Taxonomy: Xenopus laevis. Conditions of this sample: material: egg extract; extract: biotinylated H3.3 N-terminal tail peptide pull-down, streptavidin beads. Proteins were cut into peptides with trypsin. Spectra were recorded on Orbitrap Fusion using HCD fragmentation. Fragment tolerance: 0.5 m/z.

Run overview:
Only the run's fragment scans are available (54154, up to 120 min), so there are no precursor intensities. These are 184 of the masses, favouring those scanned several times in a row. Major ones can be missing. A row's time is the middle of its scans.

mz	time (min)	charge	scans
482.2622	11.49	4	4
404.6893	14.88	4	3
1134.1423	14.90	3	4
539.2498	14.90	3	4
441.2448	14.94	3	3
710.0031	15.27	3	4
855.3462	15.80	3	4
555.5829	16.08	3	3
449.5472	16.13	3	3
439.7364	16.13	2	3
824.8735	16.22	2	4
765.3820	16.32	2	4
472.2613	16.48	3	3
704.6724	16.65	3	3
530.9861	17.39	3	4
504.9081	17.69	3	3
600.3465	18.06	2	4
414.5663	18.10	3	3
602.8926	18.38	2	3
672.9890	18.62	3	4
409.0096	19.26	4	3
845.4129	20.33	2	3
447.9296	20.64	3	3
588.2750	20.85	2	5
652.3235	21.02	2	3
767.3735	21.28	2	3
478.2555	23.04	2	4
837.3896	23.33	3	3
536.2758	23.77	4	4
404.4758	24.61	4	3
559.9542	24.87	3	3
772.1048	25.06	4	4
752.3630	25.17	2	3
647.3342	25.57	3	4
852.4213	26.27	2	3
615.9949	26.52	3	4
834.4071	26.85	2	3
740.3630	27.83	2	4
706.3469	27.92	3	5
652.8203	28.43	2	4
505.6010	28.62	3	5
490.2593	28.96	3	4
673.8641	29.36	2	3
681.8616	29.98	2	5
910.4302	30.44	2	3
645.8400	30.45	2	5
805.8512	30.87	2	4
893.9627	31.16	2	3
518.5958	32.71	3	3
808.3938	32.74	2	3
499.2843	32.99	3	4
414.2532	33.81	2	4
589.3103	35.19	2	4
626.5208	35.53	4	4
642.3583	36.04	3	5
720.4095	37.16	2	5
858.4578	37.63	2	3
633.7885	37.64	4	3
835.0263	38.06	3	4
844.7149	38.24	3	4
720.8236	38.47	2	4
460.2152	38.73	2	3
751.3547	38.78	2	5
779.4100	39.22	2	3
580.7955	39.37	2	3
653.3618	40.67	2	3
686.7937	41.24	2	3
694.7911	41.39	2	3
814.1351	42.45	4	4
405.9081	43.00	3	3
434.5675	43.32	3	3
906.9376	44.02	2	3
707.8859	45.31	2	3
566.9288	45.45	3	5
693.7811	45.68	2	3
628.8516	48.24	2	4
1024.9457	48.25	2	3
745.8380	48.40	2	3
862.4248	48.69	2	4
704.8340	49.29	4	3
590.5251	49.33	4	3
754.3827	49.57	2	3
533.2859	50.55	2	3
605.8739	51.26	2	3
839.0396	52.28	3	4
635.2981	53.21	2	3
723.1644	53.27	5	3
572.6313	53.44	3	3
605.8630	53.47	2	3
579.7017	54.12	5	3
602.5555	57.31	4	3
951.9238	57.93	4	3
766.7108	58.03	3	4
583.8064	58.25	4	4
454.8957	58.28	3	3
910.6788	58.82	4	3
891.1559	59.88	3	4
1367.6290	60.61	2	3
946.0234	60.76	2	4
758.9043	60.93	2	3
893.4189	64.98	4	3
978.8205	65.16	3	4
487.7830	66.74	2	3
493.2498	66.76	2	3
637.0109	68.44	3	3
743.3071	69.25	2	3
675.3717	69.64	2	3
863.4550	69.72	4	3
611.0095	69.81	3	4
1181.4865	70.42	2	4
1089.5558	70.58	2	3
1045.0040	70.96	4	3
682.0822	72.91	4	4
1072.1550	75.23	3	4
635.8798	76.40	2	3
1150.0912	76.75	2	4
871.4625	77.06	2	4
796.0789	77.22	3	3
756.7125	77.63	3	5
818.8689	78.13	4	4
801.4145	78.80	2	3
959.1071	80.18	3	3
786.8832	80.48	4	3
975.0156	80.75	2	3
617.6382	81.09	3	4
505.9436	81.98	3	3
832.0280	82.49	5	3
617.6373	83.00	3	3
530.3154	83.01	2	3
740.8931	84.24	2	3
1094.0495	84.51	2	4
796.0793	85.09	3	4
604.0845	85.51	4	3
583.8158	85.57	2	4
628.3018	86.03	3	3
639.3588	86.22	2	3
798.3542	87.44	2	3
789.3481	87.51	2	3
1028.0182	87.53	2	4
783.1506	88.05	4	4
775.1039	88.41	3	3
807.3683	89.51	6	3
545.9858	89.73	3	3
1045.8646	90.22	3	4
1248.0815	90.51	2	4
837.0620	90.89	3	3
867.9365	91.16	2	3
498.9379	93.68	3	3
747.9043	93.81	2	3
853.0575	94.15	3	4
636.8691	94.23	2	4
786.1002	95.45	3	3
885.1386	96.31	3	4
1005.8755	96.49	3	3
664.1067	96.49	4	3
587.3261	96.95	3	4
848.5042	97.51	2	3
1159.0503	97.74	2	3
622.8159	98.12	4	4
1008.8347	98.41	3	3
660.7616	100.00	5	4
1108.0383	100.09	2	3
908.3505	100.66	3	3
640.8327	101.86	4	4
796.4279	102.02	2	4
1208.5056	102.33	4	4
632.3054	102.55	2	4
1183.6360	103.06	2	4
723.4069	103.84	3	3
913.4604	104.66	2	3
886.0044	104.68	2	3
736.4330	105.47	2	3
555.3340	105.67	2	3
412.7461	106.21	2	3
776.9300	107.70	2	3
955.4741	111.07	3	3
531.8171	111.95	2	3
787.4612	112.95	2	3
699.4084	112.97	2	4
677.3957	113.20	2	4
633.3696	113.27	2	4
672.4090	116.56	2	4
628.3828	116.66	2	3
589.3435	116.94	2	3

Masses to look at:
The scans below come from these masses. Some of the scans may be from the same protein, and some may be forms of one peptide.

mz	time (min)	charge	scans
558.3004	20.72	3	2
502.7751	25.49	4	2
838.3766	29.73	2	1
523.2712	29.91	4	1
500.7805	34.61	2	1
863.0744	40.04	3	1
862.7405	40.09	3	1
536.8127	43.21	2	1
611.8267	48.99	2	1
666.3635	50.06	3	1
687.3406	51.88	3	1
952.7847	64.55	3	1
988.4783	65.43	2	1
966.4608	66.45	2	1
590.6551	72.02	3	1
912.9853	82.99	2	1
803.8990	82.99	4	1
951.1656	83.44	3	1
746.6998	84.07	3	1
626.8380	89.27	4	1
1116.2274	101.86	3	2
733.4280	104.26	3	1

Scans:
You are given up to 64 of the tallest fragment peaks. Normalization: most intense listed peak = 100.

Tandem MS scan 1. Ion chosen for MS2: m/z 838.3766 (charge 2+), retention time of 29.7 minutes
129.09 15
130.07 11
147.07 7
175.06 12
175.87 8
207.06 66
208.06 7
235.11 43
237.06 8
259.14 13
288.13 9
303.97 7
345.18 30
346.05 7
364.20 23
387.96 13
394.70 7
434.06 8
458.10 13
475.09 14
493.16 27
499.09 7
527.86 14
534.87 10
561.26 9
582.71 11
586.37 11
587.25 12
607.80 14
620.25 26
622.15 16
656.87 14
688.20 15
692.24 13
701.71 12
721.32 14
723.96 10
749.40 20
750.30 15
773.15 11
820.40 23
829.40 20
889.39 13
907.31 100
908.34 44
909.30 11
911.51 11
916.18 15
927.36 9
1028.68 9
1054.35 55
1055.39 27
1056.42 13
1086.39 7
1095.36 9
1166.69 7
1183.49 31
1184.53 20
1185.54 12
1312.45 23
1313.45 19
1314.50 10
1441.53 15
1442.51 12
Leading candidate: SFEEEFGTESTKER (very high)
Peak annotations:
907.31: y8
207.06: a2
1054.35: y9
908.34: y8 isotope
235.11: b2
1183.49: y10
1055.39: y9 isotope
493.16: b4
620.25: y5
364.20: b3
1312.45: y11
829.40: p-18^2+
1184.53: y10 isotope
749.40: y6
1313.45: y11 isotope
622.15: b5
1441.53: y12
656.87: y11^2+
527.86: y9^2+
721.32: y12^2+
475.09: b4-18
889.39: y8-18
175.06: y1
1442.51: y12 isotope
927.36: b8
1166.69: y10-17
303.97: y2

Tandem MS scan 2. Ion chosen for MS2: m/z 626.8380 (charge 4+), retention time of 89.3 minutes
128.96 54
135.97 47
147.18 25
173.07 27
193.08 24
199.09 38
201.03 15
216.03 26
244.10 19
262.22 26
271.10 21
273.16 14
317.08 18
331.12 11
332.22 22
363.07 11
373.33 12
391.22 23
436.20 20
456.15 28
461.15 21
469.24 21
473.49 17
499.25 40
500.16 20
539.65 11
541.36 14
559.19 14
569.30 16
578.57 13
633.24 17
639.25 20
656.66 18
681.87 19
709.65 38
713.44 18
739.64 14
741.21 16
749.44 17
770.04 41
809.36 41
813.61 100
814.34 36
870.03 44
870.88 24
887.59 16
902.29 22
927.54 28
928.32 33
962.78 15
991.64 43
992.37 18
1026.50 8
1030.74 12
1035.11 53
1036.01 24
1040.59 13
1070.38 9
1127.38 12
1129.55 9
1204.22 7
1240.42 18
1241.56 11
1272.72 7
Leading candidate: TNGYSGADISIIVRDALMQPVRK (very high)
Peak annotations:
813.61: y14^2+
128.96: y1-18
1035.11: y19^2+
135.97: Imm-Y
870.03: y15^2+
991.64: y18^2+
770.04: y13^2+
499.25: y4
199.09: b2-17
927.54: y16^2+
216.03: b2
147.18: y1
436.20: b4
713.44: y12^2+
633.24: b7-18
273.16: b3
1040.59: y9-17

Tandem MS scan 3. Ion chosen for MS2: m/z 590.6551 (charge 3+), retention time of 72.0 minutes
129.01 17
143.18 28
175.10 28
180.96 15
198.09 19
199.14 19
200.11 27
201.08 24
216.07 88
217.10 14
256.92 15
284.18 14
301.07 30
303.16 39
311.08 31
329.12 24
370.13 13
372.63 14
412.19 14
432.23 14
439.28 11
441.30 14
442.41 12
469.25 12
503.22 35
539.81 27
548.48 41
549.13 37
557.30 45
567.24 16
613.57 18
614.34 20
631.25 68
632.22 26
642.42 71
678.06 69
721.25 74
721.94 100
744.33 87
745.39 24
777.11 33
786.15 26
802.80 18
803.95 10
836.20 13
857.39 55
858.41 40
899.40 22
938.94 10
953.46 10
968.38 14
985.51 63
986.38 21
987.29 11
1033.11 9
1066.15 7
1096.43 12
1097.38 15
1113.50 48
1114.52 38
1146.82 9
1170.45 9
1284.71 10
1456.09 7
Leading candidate: (+42.01)-ASQSAGIQQLLQAEKR (very high)
Peak annotations:
744.33: y6
721.25: y13^2+
642.42: y11^2+
678.06: y12^2+
631.25: y5
985.51: y8
857.39: y7
1113.50: y9
557.30: y9^2+
303.16: y2
1114.52: y9 isotope
503.22: y4
311.08: b3-18
301.07: a3
175.10: y1
632.22: y5 isotope
745.39: y6 isotope
986.38: y8 isotope
614.34: y10^2+ or y5-17
372.63: y6^2+
432.23: y3

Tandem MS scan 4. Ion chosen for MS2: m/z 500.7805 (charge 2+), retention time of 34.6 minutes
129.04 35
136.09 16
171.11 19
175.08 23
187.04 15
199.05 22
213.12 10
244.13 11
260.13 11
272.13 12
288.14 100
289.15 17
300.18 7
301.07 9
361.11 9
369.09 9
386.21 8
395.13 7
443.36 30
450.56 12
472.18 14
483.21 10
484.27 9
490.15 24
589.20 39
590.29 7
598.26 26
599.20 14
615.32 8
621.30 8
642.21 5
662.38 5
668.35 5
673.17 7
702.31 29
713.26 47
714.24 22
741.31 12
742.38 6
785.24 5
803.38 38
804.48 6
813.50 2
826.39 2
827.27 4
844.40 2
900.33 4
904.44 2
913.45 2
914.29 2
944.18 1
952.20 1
Leading candidate: LVDRDNLR (low); alternatively DIVNRDIR (very low)
Peak annotations for the leading candidate:
288.14: y2
713.26: b6
175.08: y1
714.24: b6 isotope
213.12: b2
484.27: b4
300.18: a3
395.13: y6^2+
826.39: b7

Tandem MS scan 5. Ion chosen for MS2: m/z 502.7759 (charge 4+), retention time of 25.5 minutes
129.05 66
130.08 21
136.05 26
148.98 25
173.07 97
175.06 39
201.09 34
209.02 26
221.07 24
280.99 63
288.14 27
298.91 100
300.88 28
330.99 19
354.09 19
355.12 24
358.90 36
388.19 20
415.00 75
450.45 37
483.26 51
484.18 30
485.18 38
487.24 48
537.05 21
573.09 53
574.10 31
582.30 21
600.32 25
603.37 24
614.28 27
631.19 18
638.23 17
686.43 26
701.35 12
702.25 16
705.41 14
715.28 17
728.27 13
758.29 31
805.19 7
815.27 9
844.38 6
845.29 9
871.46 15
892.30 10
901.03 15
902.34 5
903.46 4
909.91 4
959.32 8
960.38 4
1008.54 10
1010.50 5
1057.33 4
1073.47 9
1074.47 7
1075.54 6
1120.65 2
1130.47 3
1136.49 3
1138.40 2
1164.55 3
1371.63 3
Leading candidate: SLAHTKPTVNDEDLAKLR (very high)
Peak annotations:
173.07: a2
487.24: y4
175.06: y1
201.09: b2
300.88: y5^2+
288.14: y2
600.32: y5
603.37: y16^3+
537.05: y9^2+
638.23: b6 or b12-18^2+
715.28: y6
1073.47: y9
959.32: y8
1074.47: y9 isotope
844.38: y7
960.38: y8 isotope
1164.55: b11

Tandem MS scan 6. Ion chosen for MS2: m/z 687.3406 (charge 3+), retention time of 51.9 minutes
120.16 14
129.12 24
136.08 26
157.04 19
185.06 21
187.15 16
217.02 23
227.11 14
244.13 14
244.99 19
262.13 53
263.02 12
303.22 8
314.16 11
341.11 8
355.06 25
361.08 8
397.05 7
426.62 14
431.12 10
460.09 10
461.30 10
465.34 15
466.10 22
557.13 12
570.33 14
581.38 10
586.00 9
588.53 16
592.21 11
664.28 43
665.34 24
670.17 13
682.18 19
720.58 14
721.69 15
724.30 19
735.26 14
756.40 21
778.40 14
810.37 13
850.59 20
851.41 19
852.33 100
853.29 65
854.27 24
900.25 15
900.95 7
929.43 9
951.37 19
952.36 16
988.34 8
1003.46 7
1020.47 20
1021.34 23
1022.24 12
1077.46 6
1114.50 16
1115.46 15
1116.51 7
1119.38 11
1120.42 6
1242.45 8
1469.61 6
Leading candidate: FNVSGSPEQYVPYSTTRK (very high)
Peak annotations:
852.33: y7
853.29: y7 isotope
262.13: b2
136.08: Imm-Y
850.59: y15^2+
244.99: b2-17
951.37: y8
1114.50: y9
900.25: y16^2+
735.26: y12^2+ or b13^2+
426.62: y7^2+
778.40: y13^2+ or b14^2+
592.21: y5 or b6
431.12: b4-17
1242.45: y10
303.22: y2
361.08: b3

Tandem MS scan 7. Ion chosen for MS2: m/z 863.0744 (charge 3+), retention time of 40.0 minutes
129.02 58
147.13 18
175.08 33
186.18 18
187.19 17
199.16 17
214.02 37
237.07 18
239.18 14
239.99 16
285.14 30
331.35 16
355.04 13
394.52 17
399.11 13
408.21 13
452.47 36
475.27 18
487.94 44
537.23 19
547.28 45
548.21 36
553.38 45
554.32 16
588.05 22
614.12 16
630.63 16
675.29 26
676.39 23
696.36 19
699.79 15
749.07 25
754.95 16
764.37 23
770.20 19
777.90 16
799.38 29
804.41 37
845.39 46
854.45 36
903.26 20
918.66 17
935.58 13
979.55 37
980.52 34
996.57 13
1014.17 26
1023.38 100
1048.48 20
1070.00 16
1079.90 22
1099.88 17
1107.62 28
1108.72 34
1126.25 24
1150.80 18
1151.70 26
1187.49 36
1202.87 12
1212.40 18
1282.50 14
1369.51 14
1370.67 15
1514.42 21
Leading candidate: VNASGISSSQSAQSAYEDEKPFQR at M+1 (very high)
Peak annotations:
1023.38: y18^2+
547.28: y4
804.41: y6
979.55: y17^2+
214.02: b2
1187.49: y22^2+
175.08: y1
285.14: b3
1151.70: y21^2+
675.29: y5
1079.90: y19^2+
1048.48: y8
770.20: b16^2+
186.18: a2
1282.50: y10
1369.51: y11
355.04: b4-17

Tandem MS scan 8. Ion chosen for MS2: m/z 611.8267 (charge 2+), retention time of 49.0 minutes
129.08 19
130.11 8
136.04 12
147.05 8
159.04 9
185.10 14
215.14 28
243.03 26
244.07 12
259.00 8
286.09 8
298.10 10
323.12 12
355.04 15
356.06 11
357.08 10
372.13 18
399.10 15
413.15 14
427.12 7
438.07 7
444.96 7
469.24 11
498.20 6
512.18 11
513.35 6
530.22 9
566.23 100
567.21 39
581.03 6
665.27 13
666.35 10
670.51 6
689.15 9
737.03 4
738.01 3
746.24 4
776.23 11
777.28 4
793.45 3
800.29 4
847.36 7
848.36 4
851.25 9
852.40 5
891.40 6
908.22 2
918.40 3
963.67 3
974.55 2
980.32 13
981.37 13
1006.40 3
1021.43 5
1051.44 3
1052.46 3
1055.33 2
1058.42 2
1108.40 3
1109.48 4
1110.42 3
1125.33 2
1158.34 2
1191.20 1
Leading candidate: IEEWVPPQPK (very high)
Peak annotations:
566.23: y5
567.21: y5 isotope
215.14: a2
243.03: b2
129.08: y1-18
372.13: b3 or y3
355.04: y3-17 or b3-17
980.32: y8
665.27: y6
244.07: y2
469.24: y4
159.04: Imm-W
530.22: a4
851.25: b7 or y7
147.05: y1
1109.48: y9
1110.42: y9 isotope
1058.42: b9-18

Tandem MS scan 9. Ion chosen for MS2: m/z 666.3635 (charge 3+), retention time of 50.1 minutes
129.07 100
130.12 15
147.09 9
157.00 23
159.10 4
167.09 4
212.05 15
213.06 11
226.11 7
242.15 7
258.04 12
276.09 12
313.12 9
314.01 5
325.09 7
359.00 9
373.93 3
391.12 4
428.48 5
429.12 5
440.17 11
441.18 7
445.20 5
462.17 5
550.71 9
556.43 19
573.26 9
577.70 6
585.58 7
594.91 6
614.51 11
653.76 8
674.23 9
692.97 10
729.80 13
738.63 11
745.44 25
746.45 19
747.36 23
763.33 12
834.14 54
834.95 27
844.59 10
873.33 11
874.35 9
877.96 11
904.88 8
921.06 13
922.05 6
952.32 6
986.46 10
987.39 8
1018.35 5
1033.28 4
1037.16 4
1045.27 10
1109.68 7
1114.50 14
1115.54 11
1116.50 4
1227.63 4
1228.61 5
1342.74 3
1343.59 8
Leading candidate: GVSSPNLDIQLQATQAARK (very high)
Peak annotations:
129.07: a2 or y1-18
834.14: y15^2+
745.44: y7
157.00: b2
556.43: y15^3+
1114.50: y10
921.06: y17^2+
873.33: y8
1115.54: y10 isotope
877.96: y16^2+
614.51: y11^2+ or y17^3+
986.46: y9
313.12: b4-18
573.26: y5
147.09: y1
674.23: y6
987.39: y9 isotope
226.11: b3-18
445.20: y4
1227.63: y11
1342.74: y12

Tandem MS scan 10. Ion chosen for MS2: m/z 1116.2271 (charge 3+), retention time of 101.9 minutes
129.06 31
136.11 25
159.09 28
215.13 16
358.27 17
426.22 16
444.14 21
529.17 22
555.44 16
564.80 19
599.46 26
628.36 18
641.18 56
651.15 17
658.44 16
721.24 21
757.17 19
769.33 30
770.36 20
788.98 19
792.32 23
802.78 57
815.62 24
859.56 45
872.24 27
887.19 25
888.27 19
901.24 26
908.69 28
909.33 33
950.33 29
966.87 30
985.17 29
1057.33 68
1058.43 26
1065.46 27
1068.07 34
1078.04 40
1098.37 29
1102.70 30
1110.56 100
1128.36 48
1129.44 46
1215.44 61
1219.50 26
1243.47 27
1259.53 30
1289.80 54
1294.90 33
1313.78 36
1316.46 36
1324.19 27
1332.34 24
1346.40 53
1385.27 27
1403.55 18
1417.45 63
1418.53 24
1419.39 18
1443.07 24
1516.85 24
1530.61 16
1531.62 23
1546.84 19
Leading candidate: WQNNLLPSRQFGYIVLTTSAGIMDHEEAR (very high)
Peak annotations:
1057.33: y9
1417.45: y13
1215.44: y11
802.78: b13^2+
641.18: y5
1289.80: y23^2+
1346.40: y24^2+
1128.36: y10
859.56: b14^2+
1316.46: y12
909.33: b15^2+
769.33: b6
872.24: y16^2+
1219.50: b10-18
1058.43: y9 isotope
136.11: Imm-Y
887.19: y7
1516.85: y27^2+
1418.53: y13 isotope
815.62: y15^2+
529.17: y9^2+
721.24: b12^2+
444.14: y7^2+
564.80: y10^2+
1530.61: y14
555.44: b9^2+
215.13: b3^2+

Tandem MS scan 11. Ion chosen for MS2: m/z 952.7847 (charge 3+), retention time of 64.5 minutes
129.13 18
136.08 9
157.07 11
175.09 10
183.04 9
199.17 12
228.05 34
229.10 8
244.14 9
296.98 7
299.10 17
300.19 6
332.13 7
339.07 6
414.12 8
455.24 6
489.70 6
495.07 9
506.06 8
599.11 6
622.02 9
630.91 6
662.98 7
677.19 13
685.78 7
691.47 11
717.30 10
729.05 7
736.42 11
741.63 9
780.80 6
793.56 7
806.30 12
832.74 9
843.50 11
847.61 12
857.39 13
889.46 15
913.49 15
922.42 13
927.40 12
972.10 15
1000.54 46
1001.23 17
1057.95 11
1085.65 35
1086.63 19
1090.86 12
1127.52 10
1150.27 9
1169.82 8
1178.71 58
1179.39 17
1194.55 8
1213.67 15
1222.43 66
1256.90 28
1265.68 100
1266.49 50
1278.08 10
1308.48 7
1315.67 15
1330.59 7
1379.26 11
Leading candidate: VGAVSSGEGLGVEGGETSETNFDAFRQR (very high)
Peak annotations:
1265.68: y24^2+
1222.43: y23^2+
1178.71: y22^2+
1000.54: y18^2+
1085.65: y20^2+
228.05: b3
129.13: a2
299.10: a4
913.49: y16-18^2+
972.10: y17^2+
857.39: b10
922.42: y16^2+ or y7-17
677.19: y5
1090.86: b23^2+
736.42: y12^2+
1379.26: y27^2+
157.07: b2
175.09: y1
1278.08: b26^2+
1150.27: y21^2+
414.12: b5
685.78: y11^2+
339.07: y5^2+

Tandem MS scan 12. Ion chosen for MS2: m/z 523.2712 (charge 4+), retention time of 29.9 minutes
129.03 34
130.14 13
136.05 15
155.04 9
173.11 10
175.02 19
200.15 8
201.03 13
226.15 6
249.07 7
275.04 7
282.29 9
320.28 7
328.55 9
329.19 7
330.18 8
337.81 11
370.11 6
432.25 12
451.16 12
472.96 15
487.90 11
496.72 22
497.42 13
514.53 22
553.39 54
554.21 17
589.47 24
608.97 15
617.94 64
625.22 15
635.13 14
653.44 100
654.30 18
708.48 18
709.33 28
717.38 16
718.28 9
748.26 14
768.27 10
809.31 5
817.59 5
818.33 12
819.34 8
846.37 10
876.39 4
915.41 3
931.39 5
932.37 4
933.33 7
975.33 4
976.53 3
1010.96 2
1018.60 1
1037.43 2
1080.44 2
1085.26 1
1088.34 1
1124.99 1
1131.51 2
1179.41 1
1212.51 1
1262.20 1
Leading candidate: QAKEEAQAEIEQYRLQR (very high)
Peak annotations:
653.44: y10^2+
617.94: y9^2+
553.39: y8^2+
175.02: y1
708.48: y11-18^2+
717.38: y11^2+ or y5-18
608.97: y9-18^2+
136.05: Imm-Y
432.25: y6^2+
768.27: b7-17
846.37: y6-17
200.15: b2
329.19: b6^2+
817.59: y13^2+

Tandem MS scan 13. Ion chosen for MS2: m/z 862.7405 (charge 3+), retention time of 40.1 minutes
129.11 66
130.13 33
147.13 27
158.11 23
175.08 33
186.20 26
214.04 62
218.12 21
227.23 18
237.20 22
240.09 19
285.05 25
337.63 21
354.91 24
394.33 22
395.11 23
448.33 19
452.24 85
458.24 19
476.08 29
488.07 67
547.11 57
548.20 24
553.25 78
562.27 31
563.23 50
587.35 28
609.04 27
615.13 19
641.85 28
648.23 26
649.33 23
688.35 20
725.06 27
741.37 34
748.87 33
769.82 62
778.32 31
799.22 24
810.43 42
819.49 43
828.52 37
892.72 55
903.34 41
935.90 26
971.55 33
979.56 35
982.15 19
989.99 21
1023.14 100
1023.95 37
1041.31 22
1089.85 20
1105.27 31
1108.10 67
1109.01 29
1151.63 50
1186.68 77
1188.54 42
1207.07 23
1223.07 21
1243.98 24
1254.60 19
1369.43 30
Leading candidate: VNASGISSSQSAQSAYEDEKPFQR (very high)
Peak annotations:
1023.14: y18^2+
1108.10: y20^2+
769.82: b16^2+
214.04: b2
547.11: y4
892.72: y15^2+
1151.63: y21^2+
828.52: y14^2+
979.56: y17^2+
175.08: y1
1369.43: y11
641.85: y10^2+
609.04: b13^2+
186.20: a2
935.90: y16^2+
285.05: b3
548.20: y4 isotope
1243.98: y23^2+
158.11: y1-17
688.35: b15^2+ or a8

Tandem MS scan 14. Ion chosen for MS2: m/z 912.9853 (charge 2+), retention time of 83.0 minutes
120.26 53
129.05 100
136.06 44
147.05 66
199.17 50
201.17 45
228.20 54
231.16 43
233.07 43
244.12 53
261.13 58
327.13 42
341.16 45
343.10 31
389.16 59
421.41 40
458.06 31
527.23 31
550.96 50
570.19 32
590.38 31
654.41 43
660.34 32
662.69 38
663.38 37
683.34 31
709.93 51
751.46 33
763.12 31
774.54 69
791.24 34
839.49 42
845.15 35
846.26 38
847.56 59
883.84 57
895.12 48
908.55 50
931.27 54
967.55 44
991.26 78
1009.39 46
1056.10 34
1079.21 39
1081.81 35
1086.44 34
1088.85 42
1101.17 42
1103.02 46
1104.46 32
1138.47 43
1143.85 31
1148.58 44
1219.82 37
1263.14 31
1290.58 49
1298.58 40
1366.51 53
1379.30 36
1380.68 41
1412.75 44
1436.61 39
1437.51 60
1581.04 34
Leading candidate: FLQGPYQNTIGAAFVAK (very high)
Peak annotations:
129.05: y1-18
147.05: y1
389.16: b3
261.13: b2
1290.58: b12
136.06: Imm-Y
233.07: a2
839.49: y16^2+
1436.61: y14
663.38: y7

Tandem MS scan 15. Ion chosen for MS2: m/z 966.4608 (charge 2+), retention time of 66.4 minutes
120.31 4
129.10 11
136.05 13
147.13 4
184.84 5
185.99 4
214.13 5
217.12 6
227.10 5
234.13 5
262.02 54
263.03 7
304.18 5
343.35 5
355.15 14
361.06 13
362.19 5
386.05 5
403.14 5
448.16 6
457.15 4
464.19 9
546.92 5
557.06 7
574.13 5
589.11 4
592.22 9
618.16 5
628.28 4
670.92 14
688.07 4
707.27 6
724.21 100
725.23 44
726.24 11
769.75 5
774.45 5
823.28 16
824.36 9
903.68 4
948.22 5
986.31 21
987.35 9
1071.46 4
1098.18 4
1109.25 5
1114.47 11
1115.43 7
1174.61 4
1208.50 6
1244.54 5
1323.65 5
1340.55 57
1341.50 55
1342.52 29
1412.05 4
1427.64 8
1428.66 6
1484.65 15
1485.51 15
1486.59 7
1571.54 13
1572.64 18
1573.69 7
Relative to scan 6, this peptide measures about 128.09 Da lighter. Recurring here: scan 6's b2 and b3. Shifted by that mass: scan 6's y7 to 724.21 (y6 here), y8 to 823.28 (y7 here), y9 to 986.31 (y8 here), y10 to 1114.47 (y9 here).
Leading candidate: FNVSGSPEQYVPYSTTR (very high)
Peak annotations:
724.21: y6
1340.55: y11
1341.50: y11 isotope
262.02: b2
725.23: y6 isotope
986.31: y8
823.28: y7
1484.65: y13
1485.51: y13 isotope
670.92: y11^2+
1571.54: y14
136.05: Imm-Y
361.06: b3
1114.47: y9
824.36: y7 isotope
592.22: b6
464.19: y4
987.35: y8 isotope
1427.64: y12
1115.43: y9 isotope
1428.66: y12 isotope
448.16: b4
707.27: y6-17
1208.50: b11
1109.25: b10
234.13: a2
1323.65: y11-17
574.13: b6-18

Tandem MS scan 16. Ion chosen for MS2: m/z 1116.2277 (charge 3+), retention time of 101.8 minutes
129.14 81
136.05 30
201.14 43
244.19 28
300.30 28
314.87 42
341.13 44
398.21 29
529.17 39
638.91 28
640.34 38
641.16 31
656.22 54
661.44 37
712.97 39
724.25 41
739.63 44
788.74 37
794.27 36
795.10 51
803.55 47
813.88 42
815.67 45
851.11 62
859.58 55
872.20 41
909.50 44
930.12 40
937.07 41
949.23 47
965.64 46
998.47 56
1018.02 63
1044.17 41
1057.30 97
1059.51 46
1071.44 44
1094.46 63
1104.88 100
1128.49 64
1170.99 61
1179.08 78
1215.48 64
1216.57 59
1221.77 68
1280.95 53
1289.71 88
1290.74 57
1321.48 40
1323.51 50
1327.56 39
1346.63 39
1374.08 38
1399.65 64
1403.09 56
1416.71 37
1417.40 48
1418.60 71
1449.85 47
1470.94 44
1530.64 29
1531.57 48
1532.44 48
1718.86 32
The same precursor as scan 10 and at about the same time. Recurring here: that scan's y10, y11, y13, y14, y15^2+, y16^2+, y23^2+ and y24^2+.
Leading candidate: WQNNLLPSRQFGYIVLTTSAGIMDHEEAR (high)
Peak annotations:
1057.30: y9
1289.71: y23^2+
1215.48: y11
1128.49: y10
1216.57: y11 isotope
1403.09: y25^2+
859.58: b14^2+
656.22: b5
1417.40: y13
965.64: b16^2+
815.67: y15^2+
314.87: b2
872.20: y16^2+
1346.63: y24^2+
136.05: Imm-Y
1530.64: y14

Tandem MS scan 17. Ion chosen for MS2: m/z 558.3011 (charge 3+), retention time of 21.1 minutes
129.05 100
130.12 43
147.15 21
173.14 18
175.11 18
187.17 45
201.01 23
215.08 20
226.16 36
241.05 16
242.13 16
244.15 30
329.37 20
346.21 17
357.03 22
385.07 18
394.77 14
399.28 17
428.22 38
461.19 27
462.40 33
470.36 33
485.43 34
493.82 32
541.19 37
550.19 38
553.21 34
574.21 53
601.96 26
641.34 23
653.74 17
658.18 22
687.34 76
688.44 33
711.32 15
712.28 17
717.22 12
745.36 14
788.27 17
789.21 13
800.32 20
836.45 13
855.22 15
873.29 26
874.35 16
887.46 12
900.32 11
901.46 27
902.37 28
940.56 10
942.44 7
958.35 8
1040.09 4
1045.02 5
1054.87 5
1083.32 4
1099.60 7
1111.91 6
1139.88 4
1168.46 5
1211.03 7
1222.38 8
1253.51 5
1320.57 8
Leading candidate: RKEEDQSILLDQAK (low); alternatively RKEEDQSLLLDQAK (low)
Peak annotations for the leading candidate:
129.05: a1 or y1-18
687.34: y6
574.21: y5
428.22: b7-18^2+
550.19: b9^2+
541.19: b9-18^2+
688.44: y6 isotope
493.82: b8^2+
461.19: y4
873.29: b7
201.01: y2-17
658.18: b5
147.15: y1
800.32: y7
346.21: y3
874.35: b7 isotope
887.46: y8
958.35: a8
1099.60: b9

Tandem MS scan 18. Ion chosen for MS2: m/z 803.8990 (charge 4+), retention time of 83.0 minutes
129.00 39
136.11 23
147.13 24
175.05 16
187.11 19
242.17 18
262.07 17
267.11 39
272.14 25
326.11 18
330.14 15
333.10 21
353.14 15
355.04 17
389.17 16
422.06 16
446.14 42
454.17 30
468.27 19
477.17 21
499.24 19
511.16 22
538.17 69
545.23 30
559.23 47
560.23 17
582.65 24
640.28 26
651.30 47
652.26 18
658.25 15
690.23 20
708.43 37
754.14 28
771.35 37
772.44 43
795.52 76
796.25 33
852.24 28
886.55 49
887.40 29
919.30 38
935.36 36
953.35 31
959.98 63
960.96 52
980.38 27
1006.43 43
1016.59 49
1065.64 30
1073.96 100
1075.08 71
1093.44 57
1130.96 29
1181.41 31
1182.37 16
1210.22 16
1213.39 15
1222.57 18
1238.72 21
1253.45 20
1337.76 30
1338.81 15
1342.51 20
Leading candidate: HESAILGSGTIDLFDDAKESEIGHMPTTIK (very high)
Peak annotations:
1073.96: y19^2+
795.52: b8
538.17: b5
959.98: y17^2+
1016.59: y18^2+
886.55: y16^2+
559.23: y5
651.30: b6
129.00: y1-18
267.11: b2
708.43: b7
796.25: b23^3+
953.35: b10
1181.41: b12 or y21^2+
1130.96: y20^2+
852.24: b9
754.14: y20^3+
980.38: y9-17
640.28: y17^3+
147.13: y1
477.17: b10^2+
1342.51: y12
690.23: y6
499.24: y9^2+
326.11: a3 or b6^2+
652.26: b6 isotope
242.17: y2-18
560.23: y5 isotope
1213.39: y11

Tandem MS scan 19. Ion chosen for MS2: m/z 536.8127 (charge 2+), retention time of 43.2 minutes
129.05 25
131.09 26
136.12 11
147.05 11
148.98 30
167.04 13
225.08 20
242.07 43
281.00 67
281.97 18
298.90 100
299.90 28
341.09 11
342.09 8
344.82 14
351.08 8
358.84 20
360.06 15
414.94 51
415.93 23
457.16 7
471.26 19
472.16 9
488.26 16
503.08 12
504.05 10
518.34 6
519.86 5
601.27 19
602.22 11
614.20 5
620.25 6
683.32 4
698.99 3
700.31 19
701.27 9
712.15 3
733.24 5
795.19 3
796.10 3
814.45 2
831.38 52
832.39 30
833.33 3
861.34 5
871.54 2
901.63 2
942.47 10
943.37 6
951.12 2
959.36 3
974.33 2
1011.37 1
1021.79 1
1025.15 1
Leading candidate: LQMVLQAAAK (very high)
Peak annotations:
831.38: y8
242.07: b2
832.39: y8 isotope
129.05: y1-18
225.08: b2-17
601.27: y6
700.31: y7
488.26: y5
147.05: y1
942.47: y9-17
701.27: y7 isotope
472.16: b4
943.37: y9-17 isotope
683.32: y7-17
959.36: y9
814.45: y8-17

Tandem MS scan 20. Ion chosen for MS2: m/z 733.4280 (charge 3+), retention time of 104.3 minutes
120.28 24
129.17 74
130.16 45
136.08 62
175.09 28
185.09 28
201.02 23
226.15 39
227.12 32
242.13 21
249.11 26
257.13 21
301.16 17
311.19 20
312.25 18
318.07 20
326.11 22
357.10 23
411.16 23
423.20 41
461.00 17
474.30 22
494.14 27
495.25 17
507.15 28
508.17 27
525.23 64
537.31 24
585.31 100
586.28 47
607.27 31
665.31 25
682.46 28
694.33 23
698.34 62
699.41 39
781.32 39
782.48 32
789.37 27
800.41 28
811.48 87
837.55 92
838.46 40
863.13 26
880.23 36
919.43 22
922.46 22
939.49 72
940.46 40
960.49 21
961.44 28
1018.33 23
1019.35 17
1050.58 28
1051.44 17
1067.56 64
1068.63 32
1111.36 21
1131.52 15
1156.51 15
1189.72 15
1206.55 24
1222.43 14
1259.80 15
Leading candidate: NKNPAPPLDAIQQILPTLVR (moderate); alternatively NKNPAPPLDAIQQILPTIVR (very low)
Peak annotations for the leading candidate:
585.31: y5
837.55: y15^2+
811.48: y7
939.49: y8
1067.56: y9
525.23: b5
698.34: y6
586.28: y5 isotope
940.46: y8 isotope
1068.63: y9 isotope
175.09: y1
507.15: b5-18
1050.58: y9-17
789.37: y14^2+
357.10: b3
694.33: b13^2+
474.30: b9^2+
919.43: a9
257.13: y2-17
1051.44: y9-17 isotope
1131.52: b11

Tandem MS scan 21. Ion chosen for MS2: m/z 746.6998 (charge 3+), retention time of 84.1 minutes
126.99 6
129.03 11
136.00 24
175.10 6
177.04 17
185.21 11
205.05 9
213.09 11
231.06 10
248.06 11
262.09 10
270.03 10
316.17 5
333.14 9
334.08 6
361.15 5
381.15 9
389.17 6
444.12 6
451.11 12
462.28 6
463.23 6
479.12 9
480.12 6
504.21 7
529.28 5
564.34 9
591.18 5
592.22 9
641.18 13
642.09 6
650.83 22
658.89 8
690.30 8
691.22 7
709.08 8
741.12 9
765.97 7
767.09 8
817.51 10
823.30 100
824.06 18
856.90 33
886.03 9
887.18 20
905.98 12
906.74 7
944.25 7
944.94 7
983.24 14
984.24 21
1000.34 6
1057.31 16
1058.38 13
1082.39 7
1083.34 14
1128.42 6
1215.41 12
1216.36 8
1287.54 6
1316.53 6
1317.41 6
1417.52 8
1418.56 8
Compared with scan 10, this peptide measures about 1108.58 Da lighter. Recurring here: scan 10's y7, y7^2+, y9, y9^2+, y10, y11, y12 and y13.
Leading candidate: QFGYIVLTTSAGIMDHEEAR (very high)
Peak annotations:
136.00: Imm-Y
887.18: y7
1057.31: y9
983.24: y8-17
1058.38: y9 isotope
641.18: y5
1215.41: y11
248.06: a2
479.12: b4-17
592.22: b5-17
333.14: b3
658.89: y12^2+
709.08: y13^2+
1417.52: y13
1418.56: y13 isotope
690.30: b6-18
1216.36: y11 isotope
765.97: y14^2+
504.21: y4
1128.42: y10
175.10: y1
1000.34: y8
1316.53: y12
1317.41: y12 isotope
444.12: y7^2+
642.09: y5 isotope
529.28: y9^2+

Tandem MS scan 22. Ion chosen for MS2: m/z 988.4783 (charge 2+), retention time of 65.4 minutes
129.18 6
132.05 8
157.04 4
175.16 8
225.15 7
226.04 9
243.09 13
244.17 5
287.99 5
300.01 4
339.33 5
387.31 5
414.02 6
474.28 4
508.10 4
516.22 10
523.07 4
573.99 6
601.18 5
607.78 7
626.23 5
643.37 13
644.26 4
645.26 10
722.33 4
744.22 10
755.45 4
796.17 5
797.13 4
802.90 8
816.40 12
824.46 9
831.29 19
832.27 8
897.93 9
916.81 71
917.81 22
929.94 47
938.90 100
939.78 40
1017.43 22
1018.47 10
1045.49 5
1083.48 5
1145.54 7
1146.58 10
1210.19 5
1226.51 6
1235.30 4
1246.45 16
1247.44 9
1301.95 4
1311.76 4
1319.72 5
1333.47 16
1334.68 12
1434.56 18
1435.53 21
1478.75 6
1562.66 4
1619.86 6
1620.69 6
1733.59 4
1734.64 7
Leading candidate: NQNGQTSTQWSVEEIVR (very high)
Peak annotations:
1017.43: y8
831.29: y7 or b8
1434.56: y12
1333.47: y11
1246.45: y10
643.37: b6
243.09: b2
645.26: y5
516.22: y4
1018.47: y8 isotope
744.22: y6
1247.44: y10 isotope
226.04: b2-17
175.16: y1
225.15: b2-18
1619.86: y14
1620.69: y14 isotope
414.02: b4
626.23: b6-17
387.31: y3
644.26: b6 isotope
1733.59: y15
157.04: y1-18
1562.66: y13

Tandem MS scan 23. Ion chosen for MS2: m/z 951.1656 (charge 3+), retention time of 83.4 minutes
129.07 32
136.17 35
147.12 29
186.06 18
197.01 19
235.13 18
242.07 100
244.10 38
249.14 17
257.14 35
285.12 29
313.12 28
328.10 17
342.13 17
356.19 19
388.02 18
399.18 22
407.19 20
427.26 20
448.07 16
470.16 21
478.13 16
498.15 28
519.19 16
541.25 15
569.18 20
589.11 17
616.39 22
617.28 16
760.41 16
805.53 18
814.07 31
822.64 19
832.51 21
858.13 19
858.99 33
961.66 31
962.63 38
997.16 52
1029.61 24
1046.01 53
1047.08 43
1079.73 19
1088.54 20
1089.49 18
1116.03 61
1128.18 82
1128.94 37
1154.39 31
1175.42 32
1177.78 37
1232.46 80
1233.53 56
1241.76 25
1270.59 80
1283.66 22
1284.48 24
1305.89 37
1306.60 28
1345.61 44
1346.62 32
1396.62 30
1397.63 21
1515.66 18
Leading candidate: AGLAGGAVYVAYDQGLLGSGTQGEEVLKK (very high)
Peak annotations:
242.07: b3
1128.18: y21^2+
1270.59: y25^2+
1232.46: y12 or b26^2+
997.16: y19^2+
1345.61: y13
244.10: y4^2+
1177.78: y22^2+
1305.89: y26^2+
136.17: Imm-Y
257.14: y2-18
129.07: b2 or y1-18
1346.62: y13 isotope
1175.42: y11
961.66: y18^2+ or b21^2+
285.12: a4
147.12: y1
498.15: b7
313.12: b4
1241.76: y24^2+
616.39: y5
399.18: a6
470.16: y4-17 or a7
427.26: b6
569.18: a8
1088.54: y10
822.64: y16^2+
1515.66: y15
388.02: y3
342.13: a5
760.41: b9

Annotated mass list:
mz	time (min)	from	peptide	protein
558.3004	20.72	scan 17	RKEEDQSILLDQAK (I or L uncertain)	rsrc1.L
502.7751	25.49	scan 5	SLAHTKPTVNDEDLAKLR	vps4b.L
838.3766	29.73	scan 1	SFEEEFGTESTKER	crnkl1.S
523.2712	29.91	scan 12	QAKEEAQAEIEQYRLQR	atp6v1g1.L
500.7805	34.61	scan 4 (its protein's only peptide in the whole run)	LVDRDNLR (uncertain)	Uncharacterized protein LOC108695947 isoform X1 (A0A8J1L7X8), if the peptide is right (rests on one peptide)
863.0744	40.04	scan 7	VNASGISSSQSAQSAYEDEKPFQR at M+1	Uncharacterized protein LOC108714722 isoform X1 (A0A8J1MZY8)
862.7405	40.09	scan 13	VNASGISSSQSAQSAYEDEKPFQR	Uncharacterized protein LOC108714722 isoform X1 (A0A8J1MZY8)
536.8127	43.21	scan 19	LQMVLQAAAK	rsrc1.L
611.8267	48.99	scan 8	IEEWVPPQPK	NADH dehydrogenase [ubiquinone] 1 alpha subcomplex subunit 12 (A0A974DAY5)
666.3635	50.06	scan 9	GVSSPNLDIQLQATQAARK	kpna2.L
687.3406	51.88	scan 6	FNVSGSPEQYVPYSTTRK	NADH dehydrogenase [ubiquinone] 1 alpha subcomplex subunit 12 (A0A974DAY5)
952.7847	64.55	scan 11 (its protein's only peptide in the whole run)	VGAVSSGEGLGVEGGETSETNFDAFRQR	sugp2.L (rests on one peptide)
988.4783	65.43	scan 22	NQNGQTSTQWSVEEIVR	kpna2.L
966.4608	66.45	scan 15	FNVSGSPEQYVPYSTTR	NADH dehydrogenase [ubiquinone] 1 alpha subcomplex subunit 12 (A0A974DAY5)
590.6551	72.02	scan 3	(+42.01)-ASQSAGIQQLLQAEKR	atp6v1g1.L
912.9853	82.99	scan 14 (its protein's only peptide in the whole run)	FLQGPYQNTIGAAFVAK	rab24.L (rests on one peptide)
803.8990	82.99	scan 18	HESAILGSGTIDLFDDAKESEIGHMPTTIK	rsrc1.L
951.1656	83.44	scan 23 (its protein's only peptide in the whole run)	AGLAGGAVYVAYDQGLLGSGTQGEEVLKK	MICOS complex subunit MIC13 (A0A1L8HXM2) (rests on one peptide)
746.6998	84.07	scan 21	QFGYIVLTTSAGIMDHEEAR	Small ribosomal subunit protein uS8 (A0A974BV97)
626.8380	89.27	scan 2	TNGYSGADISIIVRDALMQPVRK	vps4b.L
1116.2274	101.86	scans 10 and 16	WQNNLLPSRQFGYIVLTTSAGIMDHEEAR	Small ribosomal subunit protein uS8 (A0A974BV97)
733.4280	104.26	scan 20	NKNPAPPLDAIQQILPTLVR (I or L uncertain)	kpna2.L

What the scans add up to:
- Scans 2 and 5: 2 peptides of vesicle-fusing ATPase (vps4b.L, Q6DJK7). These scans cover residues 332-354 and 416-433 of its 443 residues.
- Scans 3 and 12: 2 peptides of V-type proton ATPase subunit G (atp6v1g1.L, A0A8J1LJB7). These scans cover residues 28-43 and 61-77 of its 144 residues.
- Scans 6, 8 and 15: 3 peptides of NADH dehydrogenase [ubiquinone] 1 alpha subcomplex subunit 12 (XELAEV_18021220mg, A0A974DAY5). These scans cover residues 116-133 and 135-144 of its 144 residues.
- Scans 9, 20 and 22: 3 peptides of Importin subunit alpha (kpna2.L, Q7ZYI0). These scans cover residues 64-99 and 236-255 of its 526 residues.
- Scans 10, 16 and 21: 2 peptides of Small ribosomal subunit protein uS8 (XELAEV_18047520mg, A0A974BV97). These scans cover residues 134-162 of its 175 residues.
- Scans 17, 18 and 19: 3 peptides of Arginine/serine-rich coiled-coil 1 L homeolog (rsrc1.L, Q05AU3). These scans cover residues 175-184, 202-215 and 250-279 of its 320 residues.